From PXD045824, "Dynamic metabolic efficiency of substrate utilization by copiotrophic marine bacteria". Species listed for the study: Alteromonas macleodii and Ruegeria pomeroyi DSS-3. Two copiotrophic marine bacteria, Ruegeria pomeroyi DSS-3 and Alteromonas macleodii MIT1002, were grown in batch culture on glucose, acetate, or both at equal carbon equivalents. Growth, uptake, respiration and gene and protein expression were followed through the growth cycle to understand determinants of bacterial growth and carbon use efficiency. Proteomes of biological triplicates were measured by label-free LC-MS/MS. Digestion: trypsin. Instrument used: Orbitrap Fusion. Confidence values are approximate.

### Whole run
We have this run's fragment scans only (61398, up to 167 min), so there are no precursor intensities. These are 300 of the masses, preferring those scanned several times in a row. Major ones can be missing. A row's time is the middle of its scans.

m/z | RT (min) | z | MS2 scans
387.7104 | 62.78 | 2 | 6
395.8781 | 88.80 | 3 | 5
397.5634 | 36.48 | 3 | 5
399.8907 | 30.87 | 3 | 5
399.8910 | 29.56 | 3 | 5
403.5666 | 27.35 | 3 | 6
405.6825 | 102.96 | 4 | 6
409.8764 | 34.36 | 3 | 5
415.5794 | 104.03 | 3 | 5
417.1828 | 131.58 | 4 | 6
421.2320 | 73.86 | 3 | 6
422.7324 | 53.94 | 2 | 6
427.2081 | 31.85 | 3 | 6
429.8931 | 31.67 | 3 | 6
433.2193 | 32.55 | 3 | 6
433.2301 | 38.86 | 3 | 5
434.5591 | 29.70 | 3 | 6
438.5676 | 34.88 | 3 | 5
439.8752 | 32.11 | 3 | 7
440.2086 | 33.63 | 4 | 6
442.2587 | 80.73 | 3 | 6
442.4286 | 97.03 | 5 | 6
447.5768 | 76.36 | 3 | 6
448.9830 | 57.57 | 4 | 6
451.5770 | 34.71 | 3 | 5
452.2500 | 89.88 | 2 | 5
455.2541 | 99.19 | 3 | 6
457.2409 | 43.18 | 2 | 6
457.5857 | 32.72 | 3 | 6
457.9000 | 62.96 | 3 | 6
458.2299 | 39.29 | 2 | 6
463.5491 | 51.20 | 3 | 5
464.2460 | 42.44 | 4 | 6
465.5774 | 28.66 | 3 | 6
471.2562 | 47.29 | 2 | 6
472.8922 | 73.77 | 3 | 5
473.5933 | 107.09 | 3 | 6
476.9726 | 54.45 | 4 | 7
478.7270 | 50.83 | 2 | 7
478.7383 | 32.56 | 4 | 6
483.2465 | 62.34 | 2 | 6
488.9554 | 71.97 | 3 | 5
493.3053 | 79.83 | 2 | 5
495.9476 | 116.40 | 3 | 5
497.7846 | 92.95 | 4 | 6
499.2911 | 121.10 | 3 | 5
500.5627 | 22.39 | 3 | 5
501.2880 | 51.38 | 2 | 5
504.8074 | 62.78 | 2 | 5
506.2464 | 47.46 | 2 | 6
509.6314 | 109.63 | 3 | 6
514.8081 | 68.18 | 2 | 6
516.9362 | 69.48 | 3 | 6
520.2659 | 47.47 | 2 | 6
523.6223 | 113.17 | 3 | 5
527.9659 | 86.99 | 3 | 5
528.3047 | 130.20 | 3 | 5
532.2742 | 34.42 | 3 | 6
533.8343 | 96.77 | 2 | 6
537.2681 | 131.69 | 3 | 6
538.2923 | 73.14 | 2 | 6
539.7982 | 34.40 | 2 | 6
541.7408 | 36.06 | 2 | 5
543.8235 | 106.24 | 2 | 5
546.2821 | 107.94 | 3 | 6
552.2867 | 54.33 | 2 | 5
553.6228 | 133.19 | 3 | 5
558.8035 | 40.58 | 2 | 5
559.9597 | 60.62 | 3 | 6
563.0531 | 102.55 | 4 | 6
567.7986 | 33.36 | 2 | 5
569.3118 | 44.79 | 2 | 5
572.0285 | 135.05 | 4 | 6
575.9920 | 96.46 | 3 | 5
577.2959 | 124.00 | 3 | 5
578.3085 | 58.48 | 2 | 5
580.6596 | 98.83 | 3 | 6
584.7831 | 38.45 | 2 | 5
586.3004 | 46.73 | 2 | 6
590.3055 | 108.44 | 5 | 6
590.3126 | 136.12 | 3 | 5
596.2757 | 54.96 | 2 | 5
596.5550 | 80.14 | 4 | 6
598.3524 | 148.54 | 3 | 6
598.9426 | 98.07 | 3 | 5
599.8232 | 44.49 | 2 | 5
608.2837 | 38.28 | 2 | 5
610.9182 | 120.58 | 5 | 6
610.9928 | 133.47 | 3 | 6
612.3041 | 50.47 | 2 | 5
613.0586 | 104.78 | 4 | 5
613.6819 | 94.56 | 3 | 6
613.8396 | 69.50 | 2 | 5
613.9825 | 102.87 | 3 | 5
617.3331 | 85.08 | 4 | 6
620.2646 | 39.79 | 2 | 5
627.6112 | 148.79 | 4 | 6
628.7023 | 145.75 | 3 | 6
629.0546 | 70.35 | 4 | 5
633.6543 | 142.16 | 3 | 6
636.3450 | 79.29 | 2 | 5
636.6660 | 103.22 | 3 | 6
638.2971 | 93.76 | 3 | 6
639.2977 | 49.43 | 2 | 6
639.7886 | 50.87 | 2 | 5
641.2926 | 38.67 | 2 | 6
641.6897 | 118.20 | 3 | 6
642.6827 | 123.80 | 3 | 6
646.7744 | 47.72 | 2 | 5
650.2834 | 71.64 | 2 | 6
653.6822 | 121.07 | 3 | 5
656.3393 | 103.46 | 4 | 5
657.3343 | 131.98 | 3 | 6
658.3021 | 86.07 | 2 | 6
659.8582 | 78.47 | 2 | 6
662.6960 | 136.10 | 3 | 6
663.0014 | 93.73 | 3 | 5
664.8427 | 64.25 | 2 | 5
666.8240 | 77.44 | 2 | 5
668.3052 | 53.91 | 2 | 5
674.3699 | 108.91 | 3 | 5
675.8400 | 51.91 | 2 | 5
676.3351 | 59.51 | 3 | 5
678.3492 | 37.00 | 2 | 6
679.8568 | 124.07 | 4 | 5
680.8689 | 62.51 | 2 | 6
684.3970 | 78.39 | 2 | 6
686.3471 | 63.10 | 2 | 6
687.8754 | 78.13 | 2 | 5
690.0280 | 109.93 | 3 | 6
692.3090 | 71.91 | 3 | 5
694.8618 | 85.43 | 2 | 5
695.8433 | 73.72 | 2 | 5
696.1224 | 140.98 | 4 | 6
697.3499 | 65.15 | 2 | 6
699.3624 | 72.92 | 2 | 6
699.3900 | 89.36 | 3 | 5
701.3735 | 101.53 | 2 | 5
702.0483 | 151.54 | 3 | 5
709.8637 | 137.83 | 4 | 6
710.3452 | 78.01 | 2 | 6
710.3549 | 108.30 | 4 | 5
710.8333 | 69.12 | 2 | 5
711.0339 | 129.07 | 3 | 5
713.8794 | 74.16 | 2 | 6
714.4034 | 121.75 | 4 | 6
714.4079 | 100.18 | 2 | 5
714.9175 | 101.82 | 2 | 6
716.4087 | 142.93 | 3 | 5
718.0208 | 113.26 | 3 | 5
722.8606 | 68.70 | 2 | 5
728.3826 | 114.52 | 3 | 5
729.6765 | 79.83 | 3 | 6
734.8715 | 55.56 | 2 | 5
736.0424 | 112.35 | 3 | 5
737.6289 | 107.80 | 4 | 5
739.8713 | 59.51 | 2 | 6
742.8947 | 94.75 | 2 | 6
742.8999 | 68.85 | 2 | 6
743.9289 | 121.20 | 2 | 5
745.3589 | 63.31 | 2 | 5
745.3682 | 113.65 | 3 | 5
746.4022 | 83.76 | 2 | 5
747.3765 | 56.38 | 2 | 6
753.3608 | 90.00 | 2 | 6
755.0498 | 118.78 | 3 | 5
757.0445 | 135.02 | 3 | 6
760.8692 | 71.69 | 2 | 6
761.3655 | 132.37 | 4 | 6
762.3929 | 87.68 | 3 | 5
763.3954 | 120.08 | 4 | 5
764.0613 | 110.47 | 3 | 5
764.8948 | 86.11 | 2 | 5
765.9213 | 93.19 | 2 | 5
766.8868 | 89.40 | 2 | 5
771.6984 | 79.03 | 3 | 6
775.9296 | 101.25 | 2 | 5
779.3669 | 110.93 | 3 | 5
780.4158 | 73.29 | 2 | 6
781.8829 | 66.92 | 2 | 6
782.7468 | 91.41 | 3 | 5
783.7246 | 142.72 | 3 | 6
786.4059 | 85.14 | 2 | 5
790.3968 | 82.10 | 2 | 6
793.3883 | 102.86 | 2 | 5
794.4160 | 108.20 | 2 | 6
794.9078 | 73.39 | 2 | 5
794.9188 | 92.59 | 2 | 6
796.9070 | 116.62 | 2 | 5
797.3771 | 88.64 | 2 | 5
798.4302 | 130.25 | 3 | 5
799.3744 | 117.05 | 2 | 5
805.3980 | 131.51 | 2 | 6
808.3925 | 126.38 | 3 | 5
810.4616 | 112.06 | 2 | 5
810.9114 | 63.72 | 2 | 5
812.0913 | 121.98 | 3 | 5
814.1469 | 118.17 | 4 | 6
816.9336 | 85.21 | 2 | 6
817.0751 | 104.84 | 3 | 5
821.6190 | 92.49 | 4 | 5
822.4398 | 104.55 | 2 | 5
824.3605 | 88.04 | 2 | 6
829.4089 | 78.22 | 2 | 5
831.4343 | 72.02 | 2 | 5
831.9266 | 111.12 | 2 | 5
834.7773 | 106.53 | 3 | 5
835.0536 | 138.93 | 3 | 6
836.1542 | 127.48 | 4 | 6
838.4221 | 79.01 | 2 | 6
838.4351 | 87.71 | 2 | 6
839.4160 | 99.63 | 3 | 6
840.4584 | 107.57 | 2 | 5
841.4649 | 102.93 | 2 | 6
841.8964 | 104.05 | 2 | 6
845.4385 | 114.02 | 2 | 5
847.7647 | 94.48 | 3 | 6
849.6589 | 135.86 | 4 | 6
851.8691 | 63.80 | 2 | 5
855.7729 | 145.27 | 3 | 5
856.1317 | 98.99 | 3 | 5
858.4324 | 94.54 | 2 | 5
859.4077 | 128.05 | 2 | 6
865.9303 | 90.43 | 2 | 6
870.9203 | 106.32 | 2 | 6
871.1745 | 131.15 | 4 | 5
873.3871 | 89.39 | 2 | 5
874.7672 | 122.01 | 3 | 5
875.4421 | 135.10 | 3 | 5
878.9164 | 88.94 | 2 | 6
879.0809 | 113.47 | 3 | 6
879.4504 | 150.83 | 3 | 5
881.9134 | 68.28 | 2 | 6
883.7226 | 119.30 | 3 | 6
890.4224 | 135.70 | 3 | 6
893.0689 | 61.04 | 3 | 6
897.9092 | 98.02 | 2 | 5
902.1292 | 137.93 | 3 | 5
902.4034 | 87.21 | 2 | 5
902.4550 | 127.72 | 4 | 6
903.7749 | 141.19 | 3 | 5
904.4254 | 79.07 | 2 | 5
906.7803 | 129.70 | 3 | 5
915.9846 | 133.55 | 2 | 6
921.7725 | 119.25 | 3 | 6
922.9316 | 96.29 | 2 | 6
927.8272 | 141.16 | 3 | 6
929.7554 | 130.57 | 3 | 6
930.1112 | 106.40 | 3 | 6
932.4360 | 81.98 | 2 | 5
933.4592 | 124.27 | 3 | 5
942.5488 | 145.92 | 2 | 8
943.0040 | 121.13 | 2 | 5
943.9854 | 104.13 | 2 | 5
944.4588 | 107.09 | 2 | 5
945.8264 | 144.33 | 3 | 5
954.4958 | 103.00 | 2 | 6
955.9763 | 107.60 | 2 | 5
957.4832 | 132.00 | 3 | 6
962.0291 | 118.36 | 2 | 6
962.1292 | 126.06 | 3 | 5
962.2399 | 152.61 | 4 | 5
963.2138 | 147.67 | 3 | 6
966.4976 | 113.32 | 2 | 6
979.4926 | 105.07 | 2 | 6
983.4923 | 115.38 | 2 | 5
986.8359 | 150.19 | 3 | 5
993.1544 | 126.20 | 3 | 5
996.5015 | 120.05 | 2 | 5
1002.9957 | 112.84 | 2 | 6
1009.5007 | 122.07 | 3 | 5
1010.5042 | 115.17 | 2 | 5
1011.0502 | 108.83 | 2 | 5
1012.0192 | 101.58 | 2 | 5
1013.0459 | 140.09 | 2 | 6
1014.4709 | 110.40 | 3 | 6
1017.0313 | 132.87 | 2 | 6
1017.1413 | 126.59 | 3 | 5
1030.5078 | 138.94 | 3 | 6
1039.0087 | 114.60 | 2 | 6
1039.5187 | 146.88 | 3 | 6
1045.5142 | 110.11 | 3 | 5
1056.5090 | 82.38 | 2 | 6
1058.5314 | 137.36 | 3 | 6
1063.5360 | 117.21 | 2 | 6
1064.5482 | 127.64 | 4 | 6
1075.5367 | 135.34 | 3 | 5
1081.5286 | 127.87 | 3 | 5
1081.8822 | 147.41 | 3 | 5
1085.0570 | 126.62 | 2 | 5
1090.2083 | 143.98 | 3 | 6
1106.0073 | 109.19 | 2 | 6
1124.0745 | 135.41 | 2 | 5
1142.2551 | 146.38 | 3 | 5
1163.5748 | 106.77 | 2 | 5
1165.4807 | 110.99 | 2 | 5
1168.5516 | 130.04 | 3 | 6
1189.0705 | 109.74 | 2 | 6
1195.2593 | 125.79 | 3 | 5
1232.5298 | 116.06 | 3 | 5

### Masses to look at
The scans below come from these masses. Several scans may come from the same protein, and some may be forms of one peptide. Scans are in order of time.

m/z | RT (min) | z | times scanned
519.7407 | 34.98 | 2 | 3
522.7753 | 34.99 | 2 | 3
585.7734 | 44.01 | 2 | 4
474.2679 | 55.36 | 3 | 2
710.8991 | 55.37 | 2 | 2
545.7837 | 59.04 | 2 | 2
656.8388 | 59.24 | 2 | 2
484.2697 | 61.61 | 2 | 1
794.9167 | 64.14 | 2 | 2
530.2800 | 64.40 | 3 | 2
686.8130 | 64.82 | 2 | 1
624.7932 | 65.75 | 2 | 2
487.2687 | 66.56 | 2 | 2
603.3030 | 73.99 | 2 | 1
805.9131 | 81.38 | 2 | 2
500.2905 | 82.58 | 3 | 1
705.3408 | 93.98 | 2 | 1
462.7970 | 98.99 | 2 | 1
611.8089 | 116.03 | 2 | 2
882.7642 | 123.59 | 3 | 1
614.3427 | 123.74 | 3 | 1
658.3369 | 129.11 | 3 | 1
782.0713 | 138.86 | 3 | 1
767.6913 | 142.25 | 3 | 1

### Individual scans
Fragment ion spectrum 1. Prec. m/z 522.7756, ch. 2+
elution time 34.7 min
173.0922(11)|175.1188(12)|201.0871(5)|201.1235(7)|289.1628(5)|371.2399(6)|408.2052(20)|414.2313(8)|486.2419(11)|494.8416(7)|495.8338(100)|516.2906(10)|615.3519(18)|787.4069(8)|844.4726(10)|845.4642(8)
Fragment annotation:
m/z 615.35: y5
m/z 175.12: y1
m/z 173.09: a2
m/z 844.47: y7
m/z 516.29: y4
m/z 289.16: y2
m/z 201.09: b2
ID: AEQTVQVNR, probability 99%
Protein: Uncharacterized protein (SPO3431, Q5LMY1)

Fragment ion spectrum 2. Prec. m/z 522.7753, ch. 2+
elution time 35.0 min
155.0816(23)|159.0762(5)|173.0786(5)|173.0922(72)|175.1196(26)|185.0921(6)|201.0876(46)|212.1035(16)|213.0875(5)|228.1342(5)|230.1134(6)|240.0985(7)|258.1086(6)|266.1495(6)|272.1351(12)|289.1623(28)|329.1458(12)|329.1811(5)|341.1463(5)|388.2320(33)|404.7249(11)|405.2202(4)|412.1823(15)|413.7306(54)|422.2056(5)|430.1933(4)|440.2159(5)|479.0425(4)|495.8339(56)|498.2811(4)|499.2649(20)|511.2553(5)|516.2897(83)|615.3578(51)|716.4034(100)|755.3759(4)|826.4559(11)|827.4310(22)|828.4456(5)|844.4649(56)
Same precursor as scan 1 and at about the same time. Shared peaks include scan 1's b2, y1, y2, y4, y5 and y7.
Fragment annotation:
m/z 716.40: y6
m/z 516.29: y4
m/z 173.09: a2
m/z 844.46: y7
m/z 413.73: y7-H2O²⁺
m/z 615.36: y5
m/z 201.09: b2
m/z 388.23: y3
m/z 289.16: y2
m/z 175.12: y1
m/z 827.43: y7-NH3
m/z 499.26: y4-NH3
m/z 212.10: internal QT-H2O
m/z 412.18: b4-H2O
m/z 272.14: y2-NH3
m/z 329.15: b3
m/z 826.46: y7-H2O
m/z 240.10: internal EQ-H2O
m/z 230.11: internal QT
m/z 258.11: internal EQ
m/z 228.13: internal VQ
m/z 329.18: internal QTV
m/z 511.26: b5-H2O
m/z 430.19: b4
m/z 498.28: y4-H2O
ID: AEQTVQVNR, probability 99%
Protein: Uncharacterized protein (SPO3431, Q5LMY1)

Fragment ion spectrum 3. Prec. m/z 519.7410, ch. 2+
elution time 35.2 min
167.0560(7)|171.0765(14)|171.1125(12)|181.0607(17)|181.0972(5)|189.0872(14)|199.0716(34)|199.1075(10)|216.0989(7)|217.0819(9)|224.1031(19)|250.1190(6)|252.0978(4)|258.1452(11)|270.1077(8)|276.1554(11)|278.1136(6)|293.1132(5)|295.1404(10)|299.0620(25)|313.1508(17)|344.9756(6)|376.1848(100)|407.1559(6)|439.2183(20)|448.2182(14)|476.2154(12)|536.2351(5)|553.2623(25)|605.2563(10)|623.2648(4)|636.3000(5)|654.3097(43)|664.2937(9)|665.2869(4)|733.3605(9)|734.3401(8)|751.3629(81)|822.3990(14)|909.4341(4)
Fragment annotation:
m/z 376.18: y6²⁺
m/z 751.36: y6
m/z 654.31: y5
m/z 199.07: b2-H2O
m/z 553.26: y4
m/z 439.22: y3
m/z 313.15: internal PTN
m/z 189.09: a2
m/z 822.40: y7
m/z 476.22: internal PTNY
m/z 171.11: internal PT-CO
m/z 276.16: y2
m/z 258.15: y2-H2O
m/z 605.26: internal PTNYE
m/z 199.11: internal PT
m/z 295.14: internal PTN-H2O
m/z 217.08: b2
m/z 270.11: b3-H2O
m/z 734.34: y6-NH3
m/z 216.10: internal TN
m/z 278.11: internal NY
m/z 407.16: internal NYE
m/z 250.12: internal NY-CO
m/z 636.30: y5-H2O
m/z 181.10: internal PT-H2O
m/z 536.24: y4-NH3
m/z 293.11: internal YE
m/z 909.43: y8
ID: ESAPTNYEK, probability 99%
Protein: Uncharacterized protein (SPO3431, Q5LMY1)

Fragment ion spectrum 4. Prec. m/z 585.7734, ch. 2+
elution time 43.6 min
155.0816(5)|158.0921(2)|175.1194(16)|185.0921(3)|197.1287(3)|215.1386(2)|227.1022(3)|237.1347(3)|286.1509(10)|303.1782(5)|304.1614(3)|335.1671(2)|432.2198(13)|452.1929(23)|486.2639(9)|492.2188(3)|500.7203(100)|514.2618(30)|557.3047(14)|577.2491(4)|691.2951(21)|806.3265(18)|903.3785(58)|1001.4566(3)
Fragment annotation:
m/z 500.72: y10²⁺
m/z 903.38: y9
m/z 452.19: y9²⁺
m/z 691.30: y7
m/z 806.33: y8
m/z 175.12: y1
m/z 432.22: y4
m/z 286.15: y3-NH3
m/z 155.08: internal GP
m/z 303.18: y3
m/z 158.09: y1-NH3
ID: LGPPDGSDEGAR, probability 99%
Protein: Orc1-like AAA ATPase domain-containing protein (SPOA0203, Q5LL26)

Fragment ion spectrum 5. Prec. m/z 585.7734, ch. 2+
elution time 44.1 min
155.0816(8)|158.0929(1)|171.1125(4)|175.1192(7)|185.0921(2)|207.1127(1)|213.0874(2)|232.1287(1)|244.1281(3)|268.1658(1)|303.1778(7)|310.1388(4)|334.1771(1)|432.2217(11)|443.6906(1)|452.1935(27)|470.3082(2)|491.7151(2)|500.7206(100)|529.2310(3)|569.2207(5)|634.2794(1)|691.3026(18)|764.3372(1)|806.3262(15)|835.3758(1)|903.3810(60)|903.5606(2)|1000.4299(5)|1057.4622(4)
Same precursor as scan 4. Shared peaks include that scan's y1, y3, y4, y7, y8, y9, y9²⁺ and y10²⁺.
Fragment annotation:
m/z 500.72: y10²⁺
m/z 903.38: y9
m/z 452.19: y9²⁺
m/z 691.30: y7
m/z 806.33: y8
m/z 432.22: y4
m/z 155.08: internal GP
m/z 175.12: y1
m/z 303.18: y3
m/z 569.22: internal PPDGSD
m/z 1000.43: y10
m/z 171.11: b2
m/z 1057.46: y11
m/z 310.14: internal PPD
m/z 529.23: y11²⁺
m/z 185.09: internal PD-CO
m/z 491.72: y10-H2O²⁺
m/z 213.09: internal PD
m/z 634.28: y6
m/z 268.17: b3
m/z 158.09: y1-NH3
ID: LGPPDGSDEGAR, probability 99%
Protein: Orc1-like AAA ATPase domain-containing protein (SPOA0203, Q5LL26)

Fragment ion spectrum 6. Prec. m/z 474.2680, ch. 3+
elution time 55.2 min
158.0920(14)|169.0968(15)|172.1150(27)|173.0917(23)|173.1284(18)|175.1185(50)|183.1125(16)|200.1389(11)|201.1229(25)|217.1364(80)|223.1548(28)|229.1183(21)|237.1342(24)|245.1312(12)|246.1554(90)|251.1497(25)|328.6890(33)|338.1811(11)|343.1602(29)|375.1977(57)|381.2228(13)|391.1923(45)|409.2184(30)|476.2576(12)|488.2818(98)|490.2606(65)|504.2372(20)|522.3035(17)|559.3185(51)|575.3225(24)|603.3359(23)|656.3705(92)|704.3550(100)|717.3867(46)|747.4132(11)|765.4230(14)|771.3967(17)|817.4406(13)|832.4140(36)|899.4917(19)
Fragment annotation:
m/z 488.28: y4
m/z 656.37: y6
m/z 246.16: y2
m/z 375.20: y3
m/z 559.32: y5
m/z 175.12: y1
m/z 328.69: y6²⁺
m/z 409.22: b4
m/z 223.15: internal HI-CO
m/z 201.12: internal TV
m/z 251.15: internal HI
m/z 575.32: y10²⁺
m/z 237.13: internal VH
m/z 173.09: b2
m/z 899.49: y8
m/z 173.13: internal TV-CO
m/z 522.30: b5
m/z 771.40: y7
m/z 183.11: internal TV-H2O
m/z 169.10: internal PA
m/z 158.09: y1-NH3
m/z 765.42: b7
m/z 381.22: a4
m/z 338.18: internal TVH
m/z 747.41: b7-H2O
ID: ATVHIKDPALEAR, probability 99%
Protein: Uncharacterized protein (SPO3431, Q5LMY1)

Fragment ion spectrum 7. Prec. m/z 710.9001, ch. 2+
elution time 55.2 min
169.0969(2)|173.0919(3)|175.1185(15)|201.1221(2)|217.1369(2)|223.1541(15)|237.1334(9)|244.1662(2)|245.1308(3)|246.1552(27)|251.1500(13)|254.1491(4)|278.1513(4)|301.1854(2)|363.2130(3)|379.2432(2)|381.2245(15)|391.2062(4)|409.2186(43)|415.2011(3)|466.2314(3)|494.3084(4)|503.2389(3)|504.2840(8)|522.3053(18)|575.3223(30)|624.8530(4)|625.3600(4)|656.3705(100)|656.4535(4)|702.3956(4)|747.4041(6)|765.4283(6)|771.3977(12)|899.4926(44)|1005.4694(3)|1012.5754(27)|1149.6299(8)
Same neutral mass as scan 6, in a different charge state and at about the same time. The peaks in common include scan 6's b5, b7, y1, y2, y6, y7, y8 and y10²⁺.
Fragment annotation:
m/z 656.37: y6
m/z 899.49: y8
m/z 409.22: b4
m/z 575.32: y10²⁺
m/z 246.16: y2
m/z 1012.58: y9
m/z 522.31: b5
m/z 175.12: y1
m/z 381.22: a4
m/z 223.15: internal HI-CO
m/z 251.15: internal HI
m/z 771.40: y7
m/z 237.13: internal VH
m/z 1149.63: y10
m/z 765.43: b7
m/z 391.21: b4-H2O
m/z 494.31: a5
m/z 625.36: y11²⁺ M+1
m/z 624.85: y11²⁺
m/z 254.15: b3-H2O
m/z 173.09: b2
m/z 244.17: a3
m/z 379.24: internal HIK
m/z 201.12: internal TV
m/z 169.10: internal PA
ID: ATVHIKDPALEAR, probability 99%
Protein: Uncharacterized protein (SPO3431, Q5LMY1)

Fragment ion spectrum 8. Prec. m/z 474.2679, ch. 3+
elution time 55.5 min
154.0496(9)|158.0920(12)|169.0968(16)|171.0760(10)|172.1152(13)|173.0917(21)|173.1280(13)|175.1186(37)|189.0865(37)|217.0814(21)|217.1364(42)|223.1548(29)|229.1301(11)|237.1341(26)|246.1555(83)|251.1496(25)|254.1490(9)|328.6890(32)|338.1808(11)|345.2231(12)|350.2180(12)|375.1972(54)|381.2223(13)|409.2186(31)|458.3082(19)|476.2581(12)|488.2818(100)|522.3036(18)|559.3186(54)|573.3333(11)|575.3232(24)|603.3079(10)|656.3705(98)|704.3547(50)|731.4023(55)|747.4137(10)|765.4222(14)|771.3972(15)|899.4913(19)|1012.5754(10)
The same precursor as scan 6 and at about the same time. The peaks in common include that scan's y3, y4, y5, y6, y6²⁺, y7, y8 and y10²⁺.
Fragment annotation:
m/z 488.28: y4
m/z 656.37: y6
m/z 246.16: y2
m/z 559.32: y5
m/z 375.20: y3
m/z 175.12: y1
m/z 328.69: y6²⁺
m/z 409.22: b4
m/z 223.15: internal HI-CO
m/z 237.13: internal VH
m/z 251.15: internal HI
m/z 575.32: y10²⁺
m/z 173.09: b2
m/z 899.49: y8
m/z 522.30: b5
m/z 169.10: internal PA
m/z 771.40: y7
m/z 765.42: b7
m/z 381.22: a4
m/z 350.22: internal VHI
m/z 158.09: y1-NH3
m/z 338.18: internal TVH
m/z 229.13: y2-NH3
m/z 747.41: b7-H2O
m/z 1012.58: y9
m/z 254.15: b3-H2O
ID: ATVHIKDPALEAR, probability 99%
Protein: Uncharacterized protein (SPO3431, Q5LMY1)
Probable second peptide in the scan: SEGTDLGLR, 2+, precursor 474.24. Ions: b2 217.08, y3 345.22, y4 458.31, y5 573.33, y7 731.40

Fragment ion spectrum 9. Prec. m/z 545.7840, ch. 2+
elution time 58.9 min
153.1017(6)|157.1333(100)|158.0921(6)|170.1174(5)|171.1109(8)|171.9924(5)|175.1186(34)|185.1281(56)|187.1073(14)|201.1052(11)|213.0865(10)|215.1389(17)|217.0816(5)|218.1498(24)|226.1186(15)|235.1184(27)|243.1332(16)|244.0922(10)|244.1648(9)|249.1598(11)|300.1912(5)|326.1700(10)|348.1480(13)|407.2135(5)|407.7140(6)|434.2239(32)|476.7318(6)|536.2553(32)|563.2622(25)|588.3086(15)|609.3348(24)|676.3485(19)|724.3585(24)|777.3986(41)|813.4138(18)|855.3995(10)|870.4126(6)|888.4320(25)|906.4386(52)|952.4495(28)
Fragment annotation:
m/z 157.13: a2
m/z 185.13: b2
m/z 906.44: y8
m/z 777.40: y7
m/z 434.22: y4
m/z 563.26: y5
m/z 888.43: y8-H2O
m/z 218.15: y2
m/z 676.35: y6
m/z 215.14: internal TL
m/z 243.13: internal LE
m/z 855.40: b8-H2O
m/z 217.08: internal ES
ID: ALETLESEAK, probability 99%
Protein: Orc1-like AAA ATPase domain-containing protein (SPOA0203, Q5LL26)

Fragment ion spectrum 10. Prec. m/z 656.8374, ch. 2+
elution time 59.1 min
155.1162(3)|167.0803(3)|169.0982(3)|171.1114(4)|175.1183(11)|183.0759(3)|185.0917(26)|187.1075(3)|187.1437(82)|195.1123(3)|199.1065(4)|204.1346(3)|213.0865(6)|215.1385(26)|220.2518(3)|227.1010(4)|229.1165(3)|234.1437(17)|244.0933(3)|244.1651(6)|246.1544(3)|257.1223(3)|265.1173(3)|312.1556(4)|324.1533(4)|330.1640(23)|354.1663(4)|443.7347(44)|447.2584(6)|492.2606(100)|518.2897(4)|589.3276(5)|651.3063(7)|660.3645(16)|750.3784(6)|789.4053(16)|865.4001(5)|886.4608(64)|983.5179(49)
Fragment annotation:
m/z 492.26: y10²⁺
m/z 187.14: a2
m/z 886.46: y9
m/z 983.52: y10
m/z 443.73: y9²⁺
m/z 185.09: internal DP-CO
m/z 215.14: b2
m/z 330.16: b3
m/z 234.14: y2
m/z 660.36: y7
m/z 789.41: y8
m/z 447.26: y4
m/z 213.09: internal DP
m/z 589.33: y6
m/z 227.10: internal PE
m/z 518.29: y5
m/z 312.16: b3-H2O
m/z 199.11: internal PE-CO
m/z 324.15: internal PPE
m/z 257.12: internal AAN
m/z 169.10: internal VS-H2O
m/z 195.11: internal PP
m/z 229.12: internal LD
m/z 187.11: internal VS
ID: TLDPPEAAANVSK, probability 99%
Protein: Orc1-like AAA ATPase domain-containing protein (SPOA0203, Q5LL26)

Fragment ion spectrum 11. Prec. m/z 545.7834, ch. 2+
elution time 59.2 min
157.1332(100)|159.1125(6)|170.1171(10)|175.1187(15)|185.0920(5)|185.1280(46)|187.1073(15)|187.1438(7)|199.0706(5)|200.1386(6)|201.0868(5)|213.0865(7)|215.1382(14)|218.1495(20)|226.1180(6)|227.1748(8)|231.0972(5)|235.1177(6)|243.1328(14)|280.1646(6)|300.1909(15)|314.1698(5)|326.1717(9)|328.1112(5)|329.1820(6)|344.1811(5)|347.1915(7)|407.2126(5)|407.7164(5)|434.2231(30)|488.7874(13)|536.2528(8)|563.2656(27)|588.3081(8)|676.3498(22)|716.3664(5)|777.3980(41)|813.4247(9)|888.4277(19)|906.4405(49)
Same precursor as scan 9 and at about the same time. Recurring here: scan 9's b2, y2, y4, y5, y6, y7 and y8.
Fragment annotation:
m/z 157.13: a2
m/z 906.44: y8
m/z 185.13: b2
m/z 777.40: y7
m/z 434.22: y4
m/z 563.27: y5
m/z 676.35: y6
m/z 218.15: y2
m/z 888.43: y8-H2O
m/z 243.13: internal LE
m/z 215.14: internal TL
m/z 326.17: internal LET-H2O
m/z 187.14: internal TL-CO
m/z 213.09: internal ET-H2O
m/z 347.19: y3
m/z 329.18: y3-H2O
m/z 200.14: y2-H2O
m/z 344.18: internal LET
m/z 314.17: b3
m/z 201.09: internal EA
m/z 231.10: internal ET
ID: ALETLESEAK, probability 99%
Protein: Orc1-like AAA ATPase domain-containing protein (SPOA0203, Q5LL26)

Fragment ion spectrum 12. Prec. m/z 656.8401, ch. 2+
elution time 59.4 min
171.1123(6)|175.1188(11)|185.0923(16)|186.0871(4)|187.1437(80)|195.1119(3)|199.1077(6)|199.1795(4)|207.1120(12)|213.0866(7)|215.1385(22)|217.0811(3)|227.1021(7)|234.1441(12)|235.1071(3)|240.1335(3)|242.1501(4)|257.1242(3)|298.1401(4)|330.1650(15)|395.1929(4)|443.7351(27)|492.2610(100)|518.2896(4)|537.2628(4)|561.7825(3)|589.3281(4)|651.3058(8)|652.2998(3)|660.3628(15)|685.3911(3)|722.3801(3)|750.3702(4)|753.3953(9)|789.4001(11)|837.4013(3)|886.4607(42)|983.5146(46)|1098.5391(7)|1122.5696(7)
The same precursor as scan 10 and at about the same time. Shared peaks include scan 10's y5, y6, y7, y8, y9, y9²⁺, y10 and y10²⁺.
Fragment annotation:
m/z 492.26: y10²⁺
m/z 187.14: a2
m/z 983.51: y10
m/z 886.46: y9
m/z 443.74: y9²⁺
m/z 215.14: b2
m/z 185.09: internal DP-CO
m/z 660.36: y7
m/z 330.17: b3
m/z 234.14: y2
m/z 789.40: y8
m/z 227.10: internal PE
m/z 1098.54: y11
m/z 213.09: internal DP
m/z 199.11: internal PE-CO
m/z 395.19: internal PPEA
m/z 537.26: internal PPEAAA
m/z 518.29: y5
m/z 589.33: y6
m/z 186.09: internal AN
m/z 298.14: internal PEA
m/z 257.12: internal AAN
m/z 195.11: internal PP
ID: TLDPPEAAANVSK, probability 99%
Protein: Orc1-like AAA ATPase domain-containing protein (SPOA0203, Q5LL26)

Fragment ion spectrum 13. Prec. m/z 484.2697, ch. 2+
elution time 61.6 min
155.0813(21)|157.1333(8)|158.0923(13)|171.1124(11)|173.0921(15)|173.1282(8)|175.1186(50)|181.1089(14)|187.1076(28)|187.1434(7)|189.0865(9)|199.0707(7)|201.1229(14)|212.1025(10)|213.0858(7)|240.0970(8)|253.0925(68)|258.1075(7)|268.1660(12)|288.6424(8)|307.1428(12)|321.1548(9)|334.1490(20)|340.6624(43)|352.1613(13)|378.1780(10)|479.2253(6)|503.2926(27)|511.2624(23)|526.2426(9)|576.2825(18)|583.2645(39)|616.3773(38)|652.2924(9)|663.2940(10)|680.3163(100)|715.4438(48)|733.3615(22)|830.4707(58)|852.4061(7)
Fragment annotation:
m/z 253.09: b2
m/z 830.47: y8
m/z 175.12: y1
m/z 715.44: y7
m/z 616.38: y6
m/z 503.29: y5
m/z 334.15: b3-H2O
m/z 352.16: b3
m/z 158.09: y1-NH3
ID: HDVLGALSR, probability 99%
Protein: Orc1-like AAA ATPase domain-containing protein (SPOA0203, Q5LL26)

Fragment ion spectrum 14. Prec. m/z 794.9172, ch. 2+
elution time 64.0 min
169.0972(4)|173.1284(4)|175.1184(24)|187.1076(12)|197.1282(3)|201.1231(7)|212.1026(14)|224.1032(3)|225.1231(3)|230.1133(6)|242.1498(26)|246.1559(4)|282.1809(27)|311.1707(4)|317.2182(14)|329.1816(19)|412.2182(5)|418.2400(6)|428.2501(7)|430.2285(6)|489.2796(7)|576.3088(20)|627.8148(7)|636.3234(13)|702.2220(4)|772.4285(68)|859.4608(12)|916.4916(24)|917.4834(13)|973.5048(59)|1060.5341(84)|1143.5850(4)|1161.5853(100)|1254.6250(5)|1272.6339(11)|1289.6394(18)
Fragment annotation:
m/z 1161.59: y13
m/z 1060.53: y12
m/z 772.43: y8
m/z 973.50: y11
m/z 282.18: b3-H2O
m/z 242.15: internal LQ
m/z 175.12: y1
m/z 916.49: y10
m/z 576.31: y6
m/z 329.18: internal SLQ
m/z 1289.64: y14
m/z 212.10: internal QT-H2O
m/z 636.32: y14-H2O²⁺
m/z 187.11: b2
m/z 859.46: y9
m/z 428.25: b4
m/z 201.12: internal SL
m/z 489.28: y5
m/z 230.11: internal QT
m/z 430.23: internal SLQT
m/z 418.24: y4
m/z 173.13: internal SL-CO
m/z 169.10: b2-H2O
m/z 311.17: internal SLQ-H2O
m/z 246.16: y2
m/z 197.13: internal PV
ID: VSLQTSGGSPVSAATAR, probability 99%
Protein: Uncharacterized protein (SPO3431, Q5LMY1)

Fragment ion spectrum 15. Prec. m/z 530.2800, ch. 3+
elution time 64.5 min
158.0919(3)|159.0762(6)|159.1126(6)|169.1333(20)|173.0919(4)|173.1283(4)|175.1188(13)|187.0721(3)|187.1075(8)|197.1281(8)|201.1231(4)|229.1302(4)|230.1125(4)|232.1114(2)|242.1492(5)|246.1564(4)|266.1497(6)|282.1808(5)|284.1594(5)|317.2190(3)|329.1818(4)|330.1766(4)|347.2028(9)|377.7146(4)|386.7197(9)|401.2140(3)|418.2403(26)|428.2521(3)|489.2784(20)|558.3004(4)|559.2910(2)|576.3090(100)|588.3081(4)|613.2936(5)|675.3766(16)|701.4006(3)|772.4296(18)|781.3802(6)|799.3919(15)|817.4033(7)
Same neutral mass as scan 14, at another charge. Shared peaks include that scan's b2, b4, y1, y2, y4, y5, y6 and y8.
Fragment annotation:
m/z 576.31: y6
m/z 418.24: y4
m/z 489.28: y5
m/z 169.13: internal PV-CO
m/z 772.43: y8
m/z 675.38: y7
m/z 799.39: b9-H2O
m/z 175.12: y1
m/z 386.72: y8²⁺
m/z 347.20: y3
m/z 197.13: internal PV
m/z 187.11: b2
m/z 817.40: b9
m/z 159.08: internal SA
m/z 266.15: internal SPV-H2O
m/z 159.11: a2
m/z 282.18: b3-H2O
m/z 242.15: internal LQ
m/z 284.16: internal SPV
m/z 558.30: y6-H2O
m/z 201.12: internal SL
m/z 329.18: internal SLQ
m/z 230.11: internal QT
m/z 229.13: y2-NH3
m/z 246.16: y2
m/z 173.09: internal AT
m/z 330.18: y3-NH3
m/z 173.13: internal SL-CO
m/z 377.71: y8-H2O²⁺
m/z 158.09: y1-NH3
m/z 428.25: b4
m/z 401.21: y4-NH3
ID: VSLQTSGGSPVSAATAR, probability 99%
Protein: Uncharacterized protein (SPO3431, Q5LMY1)

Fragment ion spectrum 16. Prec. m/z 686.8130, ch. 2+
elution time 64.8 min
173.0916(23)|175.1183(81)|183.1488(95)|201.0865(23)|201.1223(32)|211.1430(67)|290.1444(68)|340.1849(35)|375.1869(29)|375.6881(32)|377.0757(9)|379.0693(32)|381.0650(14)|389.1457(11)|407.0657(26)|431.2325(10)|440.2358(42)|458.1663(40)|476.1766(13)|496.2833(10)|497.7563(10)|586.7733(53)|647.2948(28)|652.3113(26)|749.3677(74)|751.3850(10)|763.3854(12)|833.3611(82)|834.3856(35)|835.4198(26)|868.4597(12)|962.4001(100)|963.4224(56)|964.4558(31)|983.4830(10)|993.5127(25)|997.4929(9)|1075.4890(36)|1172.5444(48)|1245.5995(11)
Fragment annotation:
m/z 962.40: y8
m/z 833.36: y7
m/z 175.12: y1
m/z 290.14: y2
m/z 586.77: y10²⁺
m/z 1172.54: y10
m/z 1075.49: y9
m/z 340.18: internal EPL
m/z 647.29: y5
m/z 201.09: b2
m/z 173.09: a2
ID: AEPLEGEELDDR, probability 99%
Protein: Orc1-like AAA ATPase domain-containing protein (SPOA0203, Q5LL26)

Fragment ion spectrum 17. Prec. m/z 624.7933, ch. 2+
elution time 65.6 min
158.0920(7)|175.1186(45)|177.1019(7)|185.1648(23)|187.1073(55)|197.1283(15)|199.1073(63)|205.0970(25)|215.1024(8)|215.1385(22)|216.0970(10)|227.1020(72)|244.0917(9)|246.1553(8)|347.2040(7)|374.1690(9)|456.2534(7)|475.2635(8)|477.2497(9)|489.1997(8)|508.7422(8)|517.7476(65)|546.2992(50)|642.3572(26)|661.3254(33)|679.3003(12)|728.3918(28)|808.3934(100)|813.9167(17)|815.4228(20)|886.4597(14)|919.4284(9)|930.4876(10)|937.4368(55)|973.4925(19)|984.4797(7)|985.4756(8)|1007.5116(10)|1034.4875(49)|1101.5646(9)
Fragment annotation:
m/z 808.39: y7
m/z 227.10: internal PE
m/z 517.75: y9²⁺
m/z 199.11: internal PE-CO
m/z 187.11: a2
m/z 937.44: y8
m/z 546.30: y5
m/z 1034.49: y9
m/z 175.12: y1
m/z 661.33: y6
m/z 197.13: internal VP
m/z 374.17: internal PEF
m/z 919.43: y8-H2O
m/z 246.16: y2
m/z 508.74: y9-H2O²⁺
m/z 489.20: internal PEFD
m/z 475.26: y4
m/z 215.10: b2
m/z 158.09: y1-NH3
m/z 347.20: y3
ID: DVPEFDAQTAR, probability 99%
Protein: Orc1-like AAA ATPase domain-containing protein (SPOA0203, Q5LL26)

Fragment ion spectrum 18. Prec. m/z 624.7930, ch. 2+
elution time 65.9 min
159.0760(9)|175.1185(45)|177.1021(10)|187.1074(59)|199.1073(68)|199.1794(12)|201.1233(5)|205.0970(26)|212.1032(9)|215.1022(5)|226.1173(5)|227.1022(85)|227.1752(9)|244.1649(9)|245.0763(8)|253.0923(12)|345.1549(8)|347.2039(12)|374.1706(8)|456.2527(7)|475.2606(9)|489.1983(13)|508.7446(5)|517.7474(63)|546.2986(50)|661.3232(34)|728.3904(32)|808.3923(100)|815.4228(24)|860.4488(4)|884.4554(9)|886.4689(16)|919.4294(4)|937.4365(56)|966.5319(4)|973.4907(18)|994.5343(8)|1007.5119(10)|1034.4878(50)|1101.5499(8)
The same precursor as scan 17 and at about the same time. The peaks in common include scan 17's y3, y4, y5, y6, y7, y8, y9 and y9²⁺.
Fragment annotation:
m/z 808.39: y7
m/z 227.10: internal PE
m/z 199.11: internal PE-CO
m/z 517.75: y9²⁺
m/z 187.11: a2
m/z 937.44: y8
m/z 1034.49: y9
m/z 546.30: y5
m/z 175.12: y1
m/z 661.32: y6
m/z 489.20: internal PEFD
m/z 347.20: y3
m/z 475.26: y4
m/z 374.17: internal PEF
m/z 508.74: y9-H2O²⁺
m/z 215.10: b2
m/z 919.43: y8-H2O
ID: DVPEFDAQTAR, probability 99%
Protein: Orc1-like AAA ATPase domain-containing protein (SPOA0203, Q5LL26)

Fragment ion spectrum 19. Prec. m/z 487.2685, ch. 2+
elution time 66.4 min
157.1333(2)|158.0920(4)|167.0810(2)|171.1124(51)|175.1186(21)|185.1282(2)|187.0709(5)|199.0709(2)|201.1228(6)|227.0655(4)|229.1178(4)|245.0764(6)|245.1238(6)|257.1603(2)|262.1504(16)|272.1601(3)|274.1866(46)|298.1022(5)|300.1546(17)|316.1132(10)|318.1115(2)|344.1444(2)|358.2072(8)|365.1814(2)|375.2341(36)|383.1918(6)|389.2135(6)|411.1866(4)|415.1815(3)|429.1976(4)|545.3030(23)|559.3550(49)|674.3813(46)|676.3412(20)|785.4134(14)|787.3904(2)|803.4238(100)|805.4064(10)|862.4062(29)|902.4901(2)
Fragment annotation:
m/z 803.42: y7
m/z 171.11: b2
m/z 559.36: y5
m/z 674.38: y6
m/z 375.23: y3
m/z 175.12: y1
m/z 300.15: b3
m/z 262.15: y2
m/z 785.41: y7-H2O
m/z 316.11: internal EDA
m/z 358.21: y3-NH3
m/z 245.12: y2-NH3
m/z 201.12: internal LS
m/z 245.08: internal ED
m/z 187.07: internal DA
m/z 298.10: internal EDA-H2O
m/z 158.09: y1-NH3
m/z 429.20: internal EDAI
m/z 229.12: internal VE
m/z 227.07: internal ED-H2O
m/z 272.16: a3
m/z 415.18: b4
m/z 344.14: internal VED
m/z 185.13: internal AI
m/z 157.13: internal AI-CO
m/z 902.49: y8
ID: AVEDAILSR, probability 99%
Protein: Uncharacterized protein (SPO3431, Q5LMY1)
Probable second peptide in the scan: LGEMGVDVR, 2+, precursor 488.25. Ions: y2 274.19, y3 389.21, y5 545.30, y6 676.34, y8 862.41

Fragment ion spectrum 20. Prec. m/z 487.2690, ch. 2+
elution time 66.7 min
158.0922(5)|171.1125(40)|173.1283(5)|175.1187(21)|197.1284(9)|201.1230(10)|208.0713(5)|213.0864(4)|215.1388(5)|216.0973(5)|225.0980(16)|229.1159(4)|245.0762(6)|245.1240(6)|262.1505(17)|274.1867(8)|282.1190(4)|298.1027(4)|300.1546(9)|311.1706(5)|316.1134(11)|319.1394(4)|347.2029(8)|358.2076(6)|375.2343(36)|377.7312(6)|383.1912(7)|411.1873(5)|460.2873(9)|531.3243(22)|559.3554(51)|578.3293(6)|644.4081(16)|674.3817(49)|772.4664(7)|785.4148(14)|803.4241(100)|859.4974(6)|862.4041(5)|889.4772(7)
Same precursor as scan 19 and at about the same time. Recurring here: that scan's b2, b3, y1, y2, y3, y5, y6 and y7.
Fragment annotation:
m/z 803.42: y7
m/z 559.36: y5
m/z 674.38: y6
m/z 171.11: b2
m/z 375.23: y3
m/z 175.12: y1
m/z 262.15: y2
m/z 785.41: y7-H2O
m/z 316.11: internal EDA
m/z 201.12: internal LS
m/z 300.15: b3
m/z 358.21: y3-NH3
m/z 245.12: y2-NH3
m/z 245.08: internal ED
m/z 173.13: internal LS-CO
m/z 158.09: y1-NH3
m/z 229.12: internal VE
m/z 298.10: internal EDA-H2O
ID: AVEDAILSR, probability 99%
Protein: Uncharacterized protein (SPO3431, Q5LMY1)

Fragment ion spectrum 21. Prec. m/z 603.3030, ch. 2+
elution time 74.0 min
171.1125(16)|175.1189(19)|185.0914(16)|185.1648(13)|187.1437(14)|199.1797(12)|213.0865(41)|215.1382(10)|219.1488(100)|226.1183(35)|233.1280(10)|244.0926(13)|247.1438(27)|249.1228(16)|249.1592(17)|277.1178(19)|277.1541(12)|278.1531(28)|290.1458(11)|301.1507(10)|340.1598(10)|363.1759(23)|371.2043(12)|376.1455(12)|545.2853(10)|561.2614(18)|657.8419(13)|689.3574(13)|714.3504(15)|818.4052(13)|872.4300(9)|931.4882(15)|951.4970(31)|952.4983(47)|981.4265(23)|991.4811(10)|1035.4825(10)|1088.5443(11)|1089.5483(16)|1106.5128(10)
Fragment annotation:
m/z 175.12: y1
m/z 171.11: b2
m/z 714.35: y5
m/z 1035.48: y8
m/z 1106.51: y9
m/z 872.43: y7
ID: VAYSAFYQTR, probability 90%
Protein: Isochorismatase family protein (SPO1471, Q5LTE3)

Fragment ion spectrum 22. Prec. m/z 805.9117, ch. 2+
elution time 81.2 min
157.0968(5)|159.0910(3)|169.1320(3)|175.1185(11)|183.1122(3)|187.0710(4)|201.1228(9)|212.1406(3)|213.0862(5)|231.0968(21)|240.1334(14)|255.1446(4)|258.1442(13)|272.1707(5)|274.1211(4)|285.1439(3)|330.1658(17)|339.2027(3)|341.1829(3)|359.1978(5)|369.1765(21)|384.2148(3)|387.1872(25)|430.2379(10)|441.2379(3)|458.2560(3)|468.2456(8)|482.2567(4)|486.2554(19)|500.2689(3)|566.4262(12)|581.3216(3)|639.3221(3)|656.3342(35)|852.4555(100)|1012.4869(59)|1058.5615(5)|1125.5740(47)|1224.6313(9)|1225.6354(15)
Fragment annotation:
m/z 852.46: y8
m/z 1012.49: y9
m/z 1125.57: y10
m/z 656.33: y6
m/z 387.19: b4
m/z 231.10: internal TE
m/z 369.18: b4-H2O
m/z 486.26: b5
m/z 330.17: internal VTE
m/z 240.13: b3-H2O
m/z 258.14: b3
m/z 175.12: y1
m/z 430.24: y4
m/z 1224.63: y11
m/z 201.12: internal VT
m/z 468.25: b5-H2O
m/z 213.09: internal TE-H2O
m/z 157.10: b2
m/z 272.17: y2
m/z 255.14: y2-NH3
m/z 274.12: internal LC(+57.02)
m/z 183.11: internal VT-H2O
ID: GVTEVLC(+57.02)PVPEASPR, probability 99%
Protein: Orc1-like AAA ATPase domain-containing protein (SPOA0203, Q5LL26)

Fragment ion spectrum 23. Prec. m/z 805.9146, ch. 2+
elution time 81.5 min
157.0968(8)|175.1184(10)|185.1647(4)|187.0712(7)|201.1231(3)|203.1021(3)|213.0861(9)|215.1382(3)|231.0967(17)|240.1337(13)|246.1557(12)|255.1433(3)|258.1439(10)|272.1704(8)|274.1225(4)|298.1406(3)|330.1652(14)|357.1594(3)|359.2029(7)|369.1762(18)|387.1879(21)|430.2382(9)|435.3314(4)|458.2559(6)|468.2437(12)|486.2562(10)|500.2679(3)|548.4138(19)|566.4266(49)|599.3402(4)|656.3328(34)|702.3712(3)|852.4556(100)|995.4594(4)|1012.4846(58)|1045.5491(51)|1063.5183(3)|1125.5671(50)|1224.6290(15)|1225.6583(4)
Same precursor as scan 22 and at about the same time. Shared peaks include scan 22's y1, y2, y4, y6, y8, y9, y10 and y11.
Fragment annotation:
m/z 852.46: y8
m/z 1012.48: y9
m/z 1125.57: y10
m/z 656.33: y6
m/z 387.19: b4
m/z 369.18: b4-H2O
m/z 231.10: internal TE
m/z 1224.63: y11
m/z 330.17: internal VTE
m/z 240.13: b3-H2O
m/z 468.24: b5-H2O
m/z 175.12: y1
m/z 486.26: b5
m/z 258.14: b3
m/z 213.09: internal TE-H2O
m/z 430.24: y4
m/z 157.10: b2
m/z 272.17: y2
m/z 359.20: y3
m/z 458.26: a5
m/z 995.46: y9-NH3
m/z 599.34: b6
m/z 274.12: internal LC(+57.02)
m/z 201.12: internal VT
m/z 203.10: internal TE-CO
m/z 357.16: internal C(+57.02)PV
m/z 298.14: internal PEA
m/z 255.14: y2-NH3
ID: GVTEVLC(+57.02)PVPEASPR, probability 99%
Protein: Orc1-like AAA ATPase domain-containing protein (SPOA0203, Q5LL26)

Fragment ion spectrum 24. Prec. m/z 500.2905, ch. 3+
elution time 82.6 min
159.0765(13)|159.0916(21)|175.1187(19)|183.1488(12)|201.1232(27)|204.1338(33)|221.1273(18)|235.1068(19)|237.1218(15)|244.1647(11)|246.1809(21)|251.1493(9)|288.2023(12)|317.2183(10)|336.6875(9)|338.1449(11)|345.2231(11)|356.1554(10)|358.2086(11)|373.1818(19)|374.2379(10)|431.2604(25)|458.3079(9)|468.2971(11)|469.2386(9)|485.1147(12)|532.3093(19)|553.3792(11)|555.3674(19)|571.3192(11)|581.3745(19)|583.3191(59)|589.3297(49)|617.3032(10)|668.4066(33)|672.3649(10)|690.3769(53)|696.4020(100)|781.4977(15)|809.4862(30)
Fragment annotation:
m/z 696.40: b6
m/z 583.32: b5
m/z 690.38: y8
m/z 589.33: y7
m/z 204.13: y2
m/z 668.41: a6
m/z 809.49: b7
m/z 431.26: y5
m/z 532.31: y6
m/z 373.18: b3
m/z 159.08: internal TG
m/z 571.32: y7-H2O
m/z 672.36: y8-H2O
m/z 374.24: y4
m/z 356.16: b3-NH3
m/z 317.22: y3
m/z 336.69: y8-H2O²⁺
ID: DTRPLLLTGTGGIGK, probability 99%
Protein: Orc1-like AAA ATPase domain-containing protein (SPOA0203, Q5LL26)

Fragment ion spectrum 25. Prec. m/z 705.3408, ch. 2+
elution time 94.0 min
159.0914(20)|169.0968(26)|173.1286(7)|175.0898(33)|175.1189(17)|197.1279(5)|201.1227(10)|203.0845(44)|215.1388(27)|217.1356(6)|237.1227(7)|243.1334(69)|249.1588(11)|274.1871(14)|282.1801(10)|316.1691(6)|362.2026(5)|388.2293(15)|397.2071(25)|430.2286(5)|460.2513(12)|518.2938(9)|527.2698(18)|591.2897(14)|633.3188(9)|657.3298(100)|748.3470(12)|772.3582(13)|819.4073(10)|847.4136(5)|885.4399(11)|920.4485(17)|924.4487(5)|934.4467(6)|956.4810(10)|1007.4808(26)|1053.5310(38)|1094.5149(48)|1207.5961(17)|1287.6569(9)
Fragment annotation:
m/z 1094.51: y10
m/z 203.08: b2
m/z 175.09: a2
m/z 1007.48: y9
m/z 1207.60: y11
m/z 175.12: y1
m/z 920.45: y8
m/z 274.19: y2
m/z 460.25: y4
m/z 316.17: b3
ID: AMLSSTDLMGEVR, probability 99%
Protein: Orc1-like AAA ATPase domain-containing protein (SPOA0203, Q5LL26)
Probable second peptide in the scan: IEIPALDPGDAAAR, 2+, precursor 704.87. Ions: b2 243.13, y4 388.23, y7 657.33, y8 772.36, y9 885.44, y10 956.48, y11 1053.53

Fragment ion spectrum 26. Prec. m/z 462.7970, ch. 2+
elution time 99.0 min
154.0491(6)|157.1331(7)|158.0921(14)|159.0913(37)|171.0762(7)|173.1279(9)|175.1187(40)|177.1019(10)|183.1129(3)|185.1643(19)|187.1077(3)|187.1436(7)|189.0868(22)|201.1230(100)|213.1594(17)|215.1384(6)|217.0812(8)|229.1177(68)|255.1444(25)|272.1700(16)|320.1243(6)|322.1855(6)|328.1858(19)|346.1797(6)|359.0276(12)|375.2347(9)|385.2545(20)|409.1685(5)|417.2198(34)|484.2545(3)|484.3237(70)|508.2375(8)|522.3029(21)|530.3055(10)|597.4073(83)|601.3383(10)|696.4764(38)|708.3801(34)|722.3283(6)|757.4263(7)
Fragment annotation:
m/z 201.12: a2
m/z 597.41: y5
m/z 484.32: y4
m/z 229.12: b2
m/z 175.12: y1
m/z 696.48: y6
m/z 255.14: y2-NH3
m/z 385.25: y3
m/z 328.19: b3
m/z 185.16: internal LV-CO
m/z 213.16: internal LV
m/z 272.17: y2
m/z 158.09: y1-NH3
ID: DLVIVLPR, probability 99%
Protein: Orc1-like AAA ATPase domain-containing protein (SPOA0203, Q5LL26)
Probable second peptide in the scan: GDIASLAGVAIGAGGR, 3+, precursor 462.26. Ions: y5 417.22, y6 530.31, y7 601.34, y9 757.43

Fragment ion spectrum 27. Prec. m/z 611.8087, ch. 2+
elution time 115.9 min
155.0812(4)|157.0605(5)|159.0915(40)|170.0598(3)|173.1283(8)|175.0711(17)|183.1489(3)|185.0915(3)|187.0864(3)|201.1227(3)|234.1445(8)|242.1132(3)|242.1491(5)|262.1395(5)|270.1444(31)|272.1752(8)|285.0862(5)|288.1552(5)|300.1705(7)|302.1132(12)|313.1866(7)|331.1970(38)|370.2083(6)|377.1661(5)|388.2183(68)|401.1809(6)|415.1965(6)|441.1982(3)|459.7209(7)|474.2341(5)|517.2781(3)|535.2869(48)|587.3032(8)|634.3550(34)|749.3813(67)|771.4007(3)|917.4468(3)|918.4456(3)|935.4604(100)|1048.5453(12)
Fragment annotation:
m/z 935.46: y8
m/z 388.22: y4
m/z 749.38: y7
m/z 535.29: y5
m/z 159.09: immonium W
m/z 331.20: y3
m/z 634.36: y6
m/z 270.14: b3-H2O
m/z 175.07: b2
m/z 302.11: internal WD
m/z 1048.55: y9
m/z 272.18: internal IW-CO
m/z 173.13: internal SI-CO
m/z 234.14: y2
m/z 313.19: y3-H2O
m/z 300.17: internal IW
m/z 459.72: y8-NH3²⁺
m/z 415.20: internal IWD
m/z 370.21: y4-H2O
m/z 401.18: internal WDV
m/z 474.23: b4
m/z 288.16: b3
m/z 157.06: b2-H2O
m/z 155.08: internal GP
m/z 242.11: internal GPS
m/z 918.45: y8-H2O M+1
m/z 917.45: y8-H2O
m/z 517.28: y5-H2O
m/z 185.09: internal PS
m/z 201.12: internal SI
ID: SSIWDVFGPSK, probability 99%
Protein: Uncharacterized protein (SPO3431, Q5LMY1)

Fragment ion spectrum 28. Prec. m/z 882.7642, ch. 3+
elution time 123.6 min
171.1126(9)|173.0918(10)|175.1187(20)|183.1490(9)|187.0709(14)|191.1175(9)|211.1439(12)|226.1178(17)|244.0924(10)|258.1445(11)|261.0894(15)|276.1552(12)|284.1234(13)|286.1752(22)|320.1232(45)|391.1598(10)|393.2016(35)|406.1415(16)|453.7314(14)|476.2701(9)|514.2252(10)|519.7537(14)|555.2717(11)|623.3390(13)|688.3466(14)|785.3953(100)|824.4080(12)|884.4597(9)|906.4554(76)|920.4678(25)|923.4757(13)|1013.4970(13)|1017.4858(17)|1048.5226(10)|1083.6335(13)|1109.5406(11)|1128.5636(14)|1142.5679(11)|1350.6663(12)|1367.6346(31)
Fragment annotation:
m/z 906.46: y8
m/z 320.12: b3
m/z 1017.49: y9-NH3
m/z 226.12: internal APG
m/z 1128.56: y21²⁺
m/z 453.73: y8²⁺
m/z 623.34: y5
m/z 284.12: internal PAD
m/z 276.16: y2
m/z 258.14: y2-H2O
m/z 391.16: b4
m/z 476.27: y4
ID: GDFAPGSFGHQLVDALQPADFTVEK, probability 90%
Protein: Isochorismatase family protein (SPO1471, Q5LTE3)

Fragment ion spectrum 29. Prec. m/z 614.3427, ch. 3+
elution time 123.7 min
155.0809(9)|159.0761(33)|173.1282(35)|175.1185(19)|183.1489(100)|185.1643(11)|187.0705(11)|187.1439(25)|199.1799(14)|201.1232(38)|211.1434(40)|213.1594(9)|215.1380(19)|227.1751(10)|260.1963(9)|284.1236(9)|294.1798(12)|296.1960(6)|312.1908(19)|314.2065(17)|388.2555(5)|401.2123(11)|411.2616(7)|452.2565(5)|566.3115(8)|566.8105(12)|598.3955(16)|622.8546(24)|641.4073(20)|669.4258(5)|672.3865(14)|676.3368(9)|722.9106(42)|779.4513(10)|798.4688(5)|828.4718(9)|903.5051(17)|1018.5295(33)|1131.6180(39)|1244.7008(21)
Fragment annotation:
m/z 722.91: y12²⁺
m/z 1131.62: y9
m/z 159.08: a2
m/z 1018.53: y8
m/z 622.85: y10²⁺
m/z 1244.70: y10
m/z 641.41: y5
m/z 312.19: internal PIT
m/z 903.51: y7
m/z 314.21: internal ITV
m/z 672.39: y11²⁺
m/z 294.18: internal PIT-H2O
m/z 187.07: b2
m/z 779.45: y13²⁺
m/z 284.12: b3
m/z 260.20: y2
m/z 566.31: y9²⁺
m/z 411.26: internal PITV
m/z 296.20: internal ITV-H2O
m/z 452.26: y7²⁺
m/z 388.26: y3
ID: DAPITVILDFDRPQLK, probability 99%
Protein: Orc1-like AAA ATPase domain-containing protein (SPOA0203, Q5LL26)

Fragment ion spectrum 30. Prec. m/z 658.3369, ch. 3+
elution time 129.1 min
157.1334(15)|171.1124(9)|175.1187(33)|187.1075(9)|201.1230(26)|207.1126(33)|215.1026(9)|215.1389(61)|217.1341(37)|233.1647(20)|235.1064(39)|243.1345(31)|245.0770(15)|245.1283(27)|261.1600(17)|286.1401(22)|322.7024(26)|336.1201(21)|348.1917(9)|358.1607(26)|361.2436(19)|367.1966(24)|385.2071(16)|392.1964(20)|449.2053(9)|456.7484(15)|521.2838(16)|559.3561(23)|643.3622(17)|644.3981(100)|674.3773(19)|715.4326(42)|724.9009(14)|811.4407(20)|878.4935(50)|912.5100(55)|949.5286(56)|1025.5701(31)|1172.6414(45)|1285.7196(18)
Fragment annotation: no assignments
ID: no reliable match

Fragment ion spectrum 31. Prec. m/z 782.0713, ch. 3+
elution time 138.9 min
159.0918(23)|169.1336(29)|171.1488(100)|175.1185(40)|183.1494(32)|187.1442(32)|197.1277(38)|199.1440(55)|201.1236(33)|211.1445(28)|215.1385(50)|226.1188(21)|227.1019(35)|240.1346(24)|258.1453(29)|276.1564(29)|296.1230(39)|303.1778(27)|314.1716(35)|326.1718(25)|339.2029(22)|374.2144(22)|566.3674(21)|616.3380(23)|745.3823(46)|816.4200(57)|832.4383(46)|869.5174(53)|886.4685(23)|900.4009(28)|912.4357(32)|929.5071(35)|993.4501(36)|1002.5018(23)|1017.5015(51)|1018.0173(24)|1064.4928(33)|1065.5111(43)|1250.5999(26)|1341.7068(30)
Fragment annotation:
m/z 816.42: y8
m/z 745.38: y7
m/z 175.12: y1
m/z 929.51: y9
m/z 314.17: internal IAE
m/z 1341.71: y13
m/z 258.15: internal LSG
m/z 303.18: y3
m/z 240.13: internal LSG-H2O
m/z 159.09: immonium W
m/z 1002.50: b10
m/z 616.34: y6
m/z 339.20: b4-H2O
m/z 374.21: y4
ID: VLSGSGMAWLPESVIAEELAAGR selected as M+1, probability 90%
Protein: Transcriptional regulator, LysR family (SPOA0281, Q5LKU8)

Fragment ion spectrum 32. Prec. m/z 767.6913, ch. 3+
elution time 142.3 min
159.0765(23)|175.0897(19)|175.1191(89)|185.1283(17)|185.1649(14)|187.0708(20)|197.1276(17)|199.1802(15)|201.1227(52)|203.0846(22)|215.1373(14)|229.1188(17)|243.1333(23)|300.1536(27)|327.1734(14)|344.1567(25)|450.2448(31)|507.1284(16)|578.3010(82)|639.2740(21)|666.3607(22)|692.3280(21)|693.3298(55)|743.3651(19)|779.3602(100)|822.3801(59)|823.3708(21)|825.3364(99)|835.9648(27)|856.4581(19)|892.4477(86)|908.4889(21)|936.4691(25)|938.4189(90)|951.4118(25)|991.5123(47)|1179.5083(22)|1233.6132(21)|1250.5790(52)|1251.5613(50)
Fragment annotation:
m/z 825.34: b8
m/z 938.42: b9
m/z 175.12: y1
m/z 578.30: y6
m/z 822.38: y8
m/z 693.33: y7
m/z 201.12: internal DI-CO
m/z 1250.58: y12
m/z 450.24: y4
m/z 300.15: internal DIA
m/z 951.41: y9
m/z 159.08: internal AD-CO
m/z 243.13: internal LE
m/z 1179.51: y11
m/z 639.27: b6
m/z 187.07: internal AD
m/z 229.12: internal DI
m/z 185.13: internal IA
m/z 215.14: internal LE-CO
ID: THDGDIADLIADLEEDGAGAFR, probability 99%
Protein: Orc1-like AAA ATPase domain-containing protein (SPOA0203, Q5LL26)
Probable second peptide in the scan: AMLQDIAILTGGQVISEDLGMK, 3+, precursor 768.40. Ions: b2 203.08, y6 692.33, y7 779.36, b8 856.46, y8 892.45, y9 991.51, y12 1233.61

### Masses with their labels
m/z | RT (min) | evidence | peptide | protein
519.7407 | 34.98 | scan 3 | ESAPTNYEK | Uncharacterized protein (Q5LMY1)
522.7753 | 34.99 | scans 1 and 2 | AEQTVQVNR | Uncharacterized protein (Q5LMY1)
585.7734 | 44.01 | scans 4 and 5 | LGPPDGSDEGAR | Orc1-like AAA ATPase domain-containing protein (Q5LL26)
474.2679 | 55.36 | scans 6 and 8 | ATVHIKDPALEAR | Uncharacterized protein (Q5LMY1)
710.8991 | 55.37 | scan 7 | ATVHIKDPALEAR | Uncharacterized protein (Q5LMY1)
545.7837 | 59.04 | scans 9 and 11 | ALETLESEAK | Orc1-like AAA ATPase domain-containing protein (Q5LL26)
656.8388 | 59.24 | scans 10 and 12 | TLDPPEAAANVSK | Orc1-like AAA ATPase domain-containing protein (Q5LL26)
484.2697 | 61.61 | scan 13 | HDVLGALSR | Orc1-like AAA ATPase domain-containing protein (Q5LL26)
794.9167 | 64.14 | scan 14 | VSLQTSGGSPVSAATAR | Uncharacterized protein (Q5LMY1)
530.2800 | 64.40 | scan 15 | VSLQTSGGSPVSAATAR | Uncharacterized protein (Q5LMY1)
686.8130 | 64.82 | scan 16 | AEPLEGEELDDR | Orc1-like AAA ATPase domain-containing protein (Q5LL26)
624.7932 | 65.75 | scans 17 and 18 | DVPEFDAQTAR | Orc1-like AAA ATPase domain-containing protein (Q5LL26)
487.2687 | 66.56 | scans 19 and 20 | AVEDAILSR | Uncharacterized protein (Q5LMY1)
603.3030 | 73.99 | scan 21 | VAYSAFYQTR | Isochorismatase family protein (Q5LTE3)
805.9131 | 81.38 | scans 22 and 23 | GVTEVLC(+57.02)PVPEASPR | Orc1-like AAA ATPase domain-containing protein (Q5LL26)
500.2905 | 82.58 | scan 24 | DTRPLLLTGTGGIGK | Orc1-like AAA ATPase domain-containing protein (Q5LL26)
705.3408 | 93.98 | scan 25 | AMLSSTDLMGEVR | Orc1-like AAA ATPase domain-containing protein (Q5LL26)
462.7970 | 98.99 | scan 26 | DLVIVLPR | Orc1-like AAA ATPase domain-containing protein (Q5LL26)
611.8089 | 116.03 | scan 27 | SSIWDVFGPSK | Uncharacterized protein (Q5LMY1)
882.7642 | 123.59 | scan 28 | GDFAPGSFGHQLVDALQPADFTVEK | Isochorismatase family protein (Q5LTE3)
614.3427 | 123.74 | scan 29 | DAPITVILDFDRPQLK | Orc1-like AAA ATPase domain-containing protein (Q5LL26)
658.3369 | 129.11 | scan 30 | unlabelled | -
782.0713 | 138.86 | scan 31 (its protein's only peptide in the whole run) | VLSGSGMAWLPESVIAEELAAGR selected as M+1 | Transcriptional regulator, LysR family (Q5LKU8) (rests on one peptide)
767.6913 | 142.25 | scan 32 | THDGDIADLIADLEEDGAGAFR | Orc1-like AAA ATPase domain-containing protein (Q5LL26)

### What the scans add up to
- Scans 1, 2, 3, 6, 7, 8, 14, 15, 19, 20 and 27: 6 peptides of Uncharacterized protein (SPO3431, Q5LMY1). These scans cover residues 47-75, 116-128 and 132-157 of its 168 residues.
- Scans 4, 5, 9, 10, 11, 12, 13, 16, 17, 18, 22, 23, 24, 25, 26, 29 and 32: 12 peptides of Orc1-like AAA ATPase domain-containing protein (SPOA0203, Q5LL26). These scans cover residues 38-61, 154-163, 174-181, 203-217, 233-248, 270-282, 289-301, 374-385, 459-480, 614-625 and 651-661 of its 1099 residues.
- Scans 21 and 28: 2 peptides of Isochorismatase family protein (SPO1471, Q5LTE3). These scans cover residues 92-126 of its 206 residues.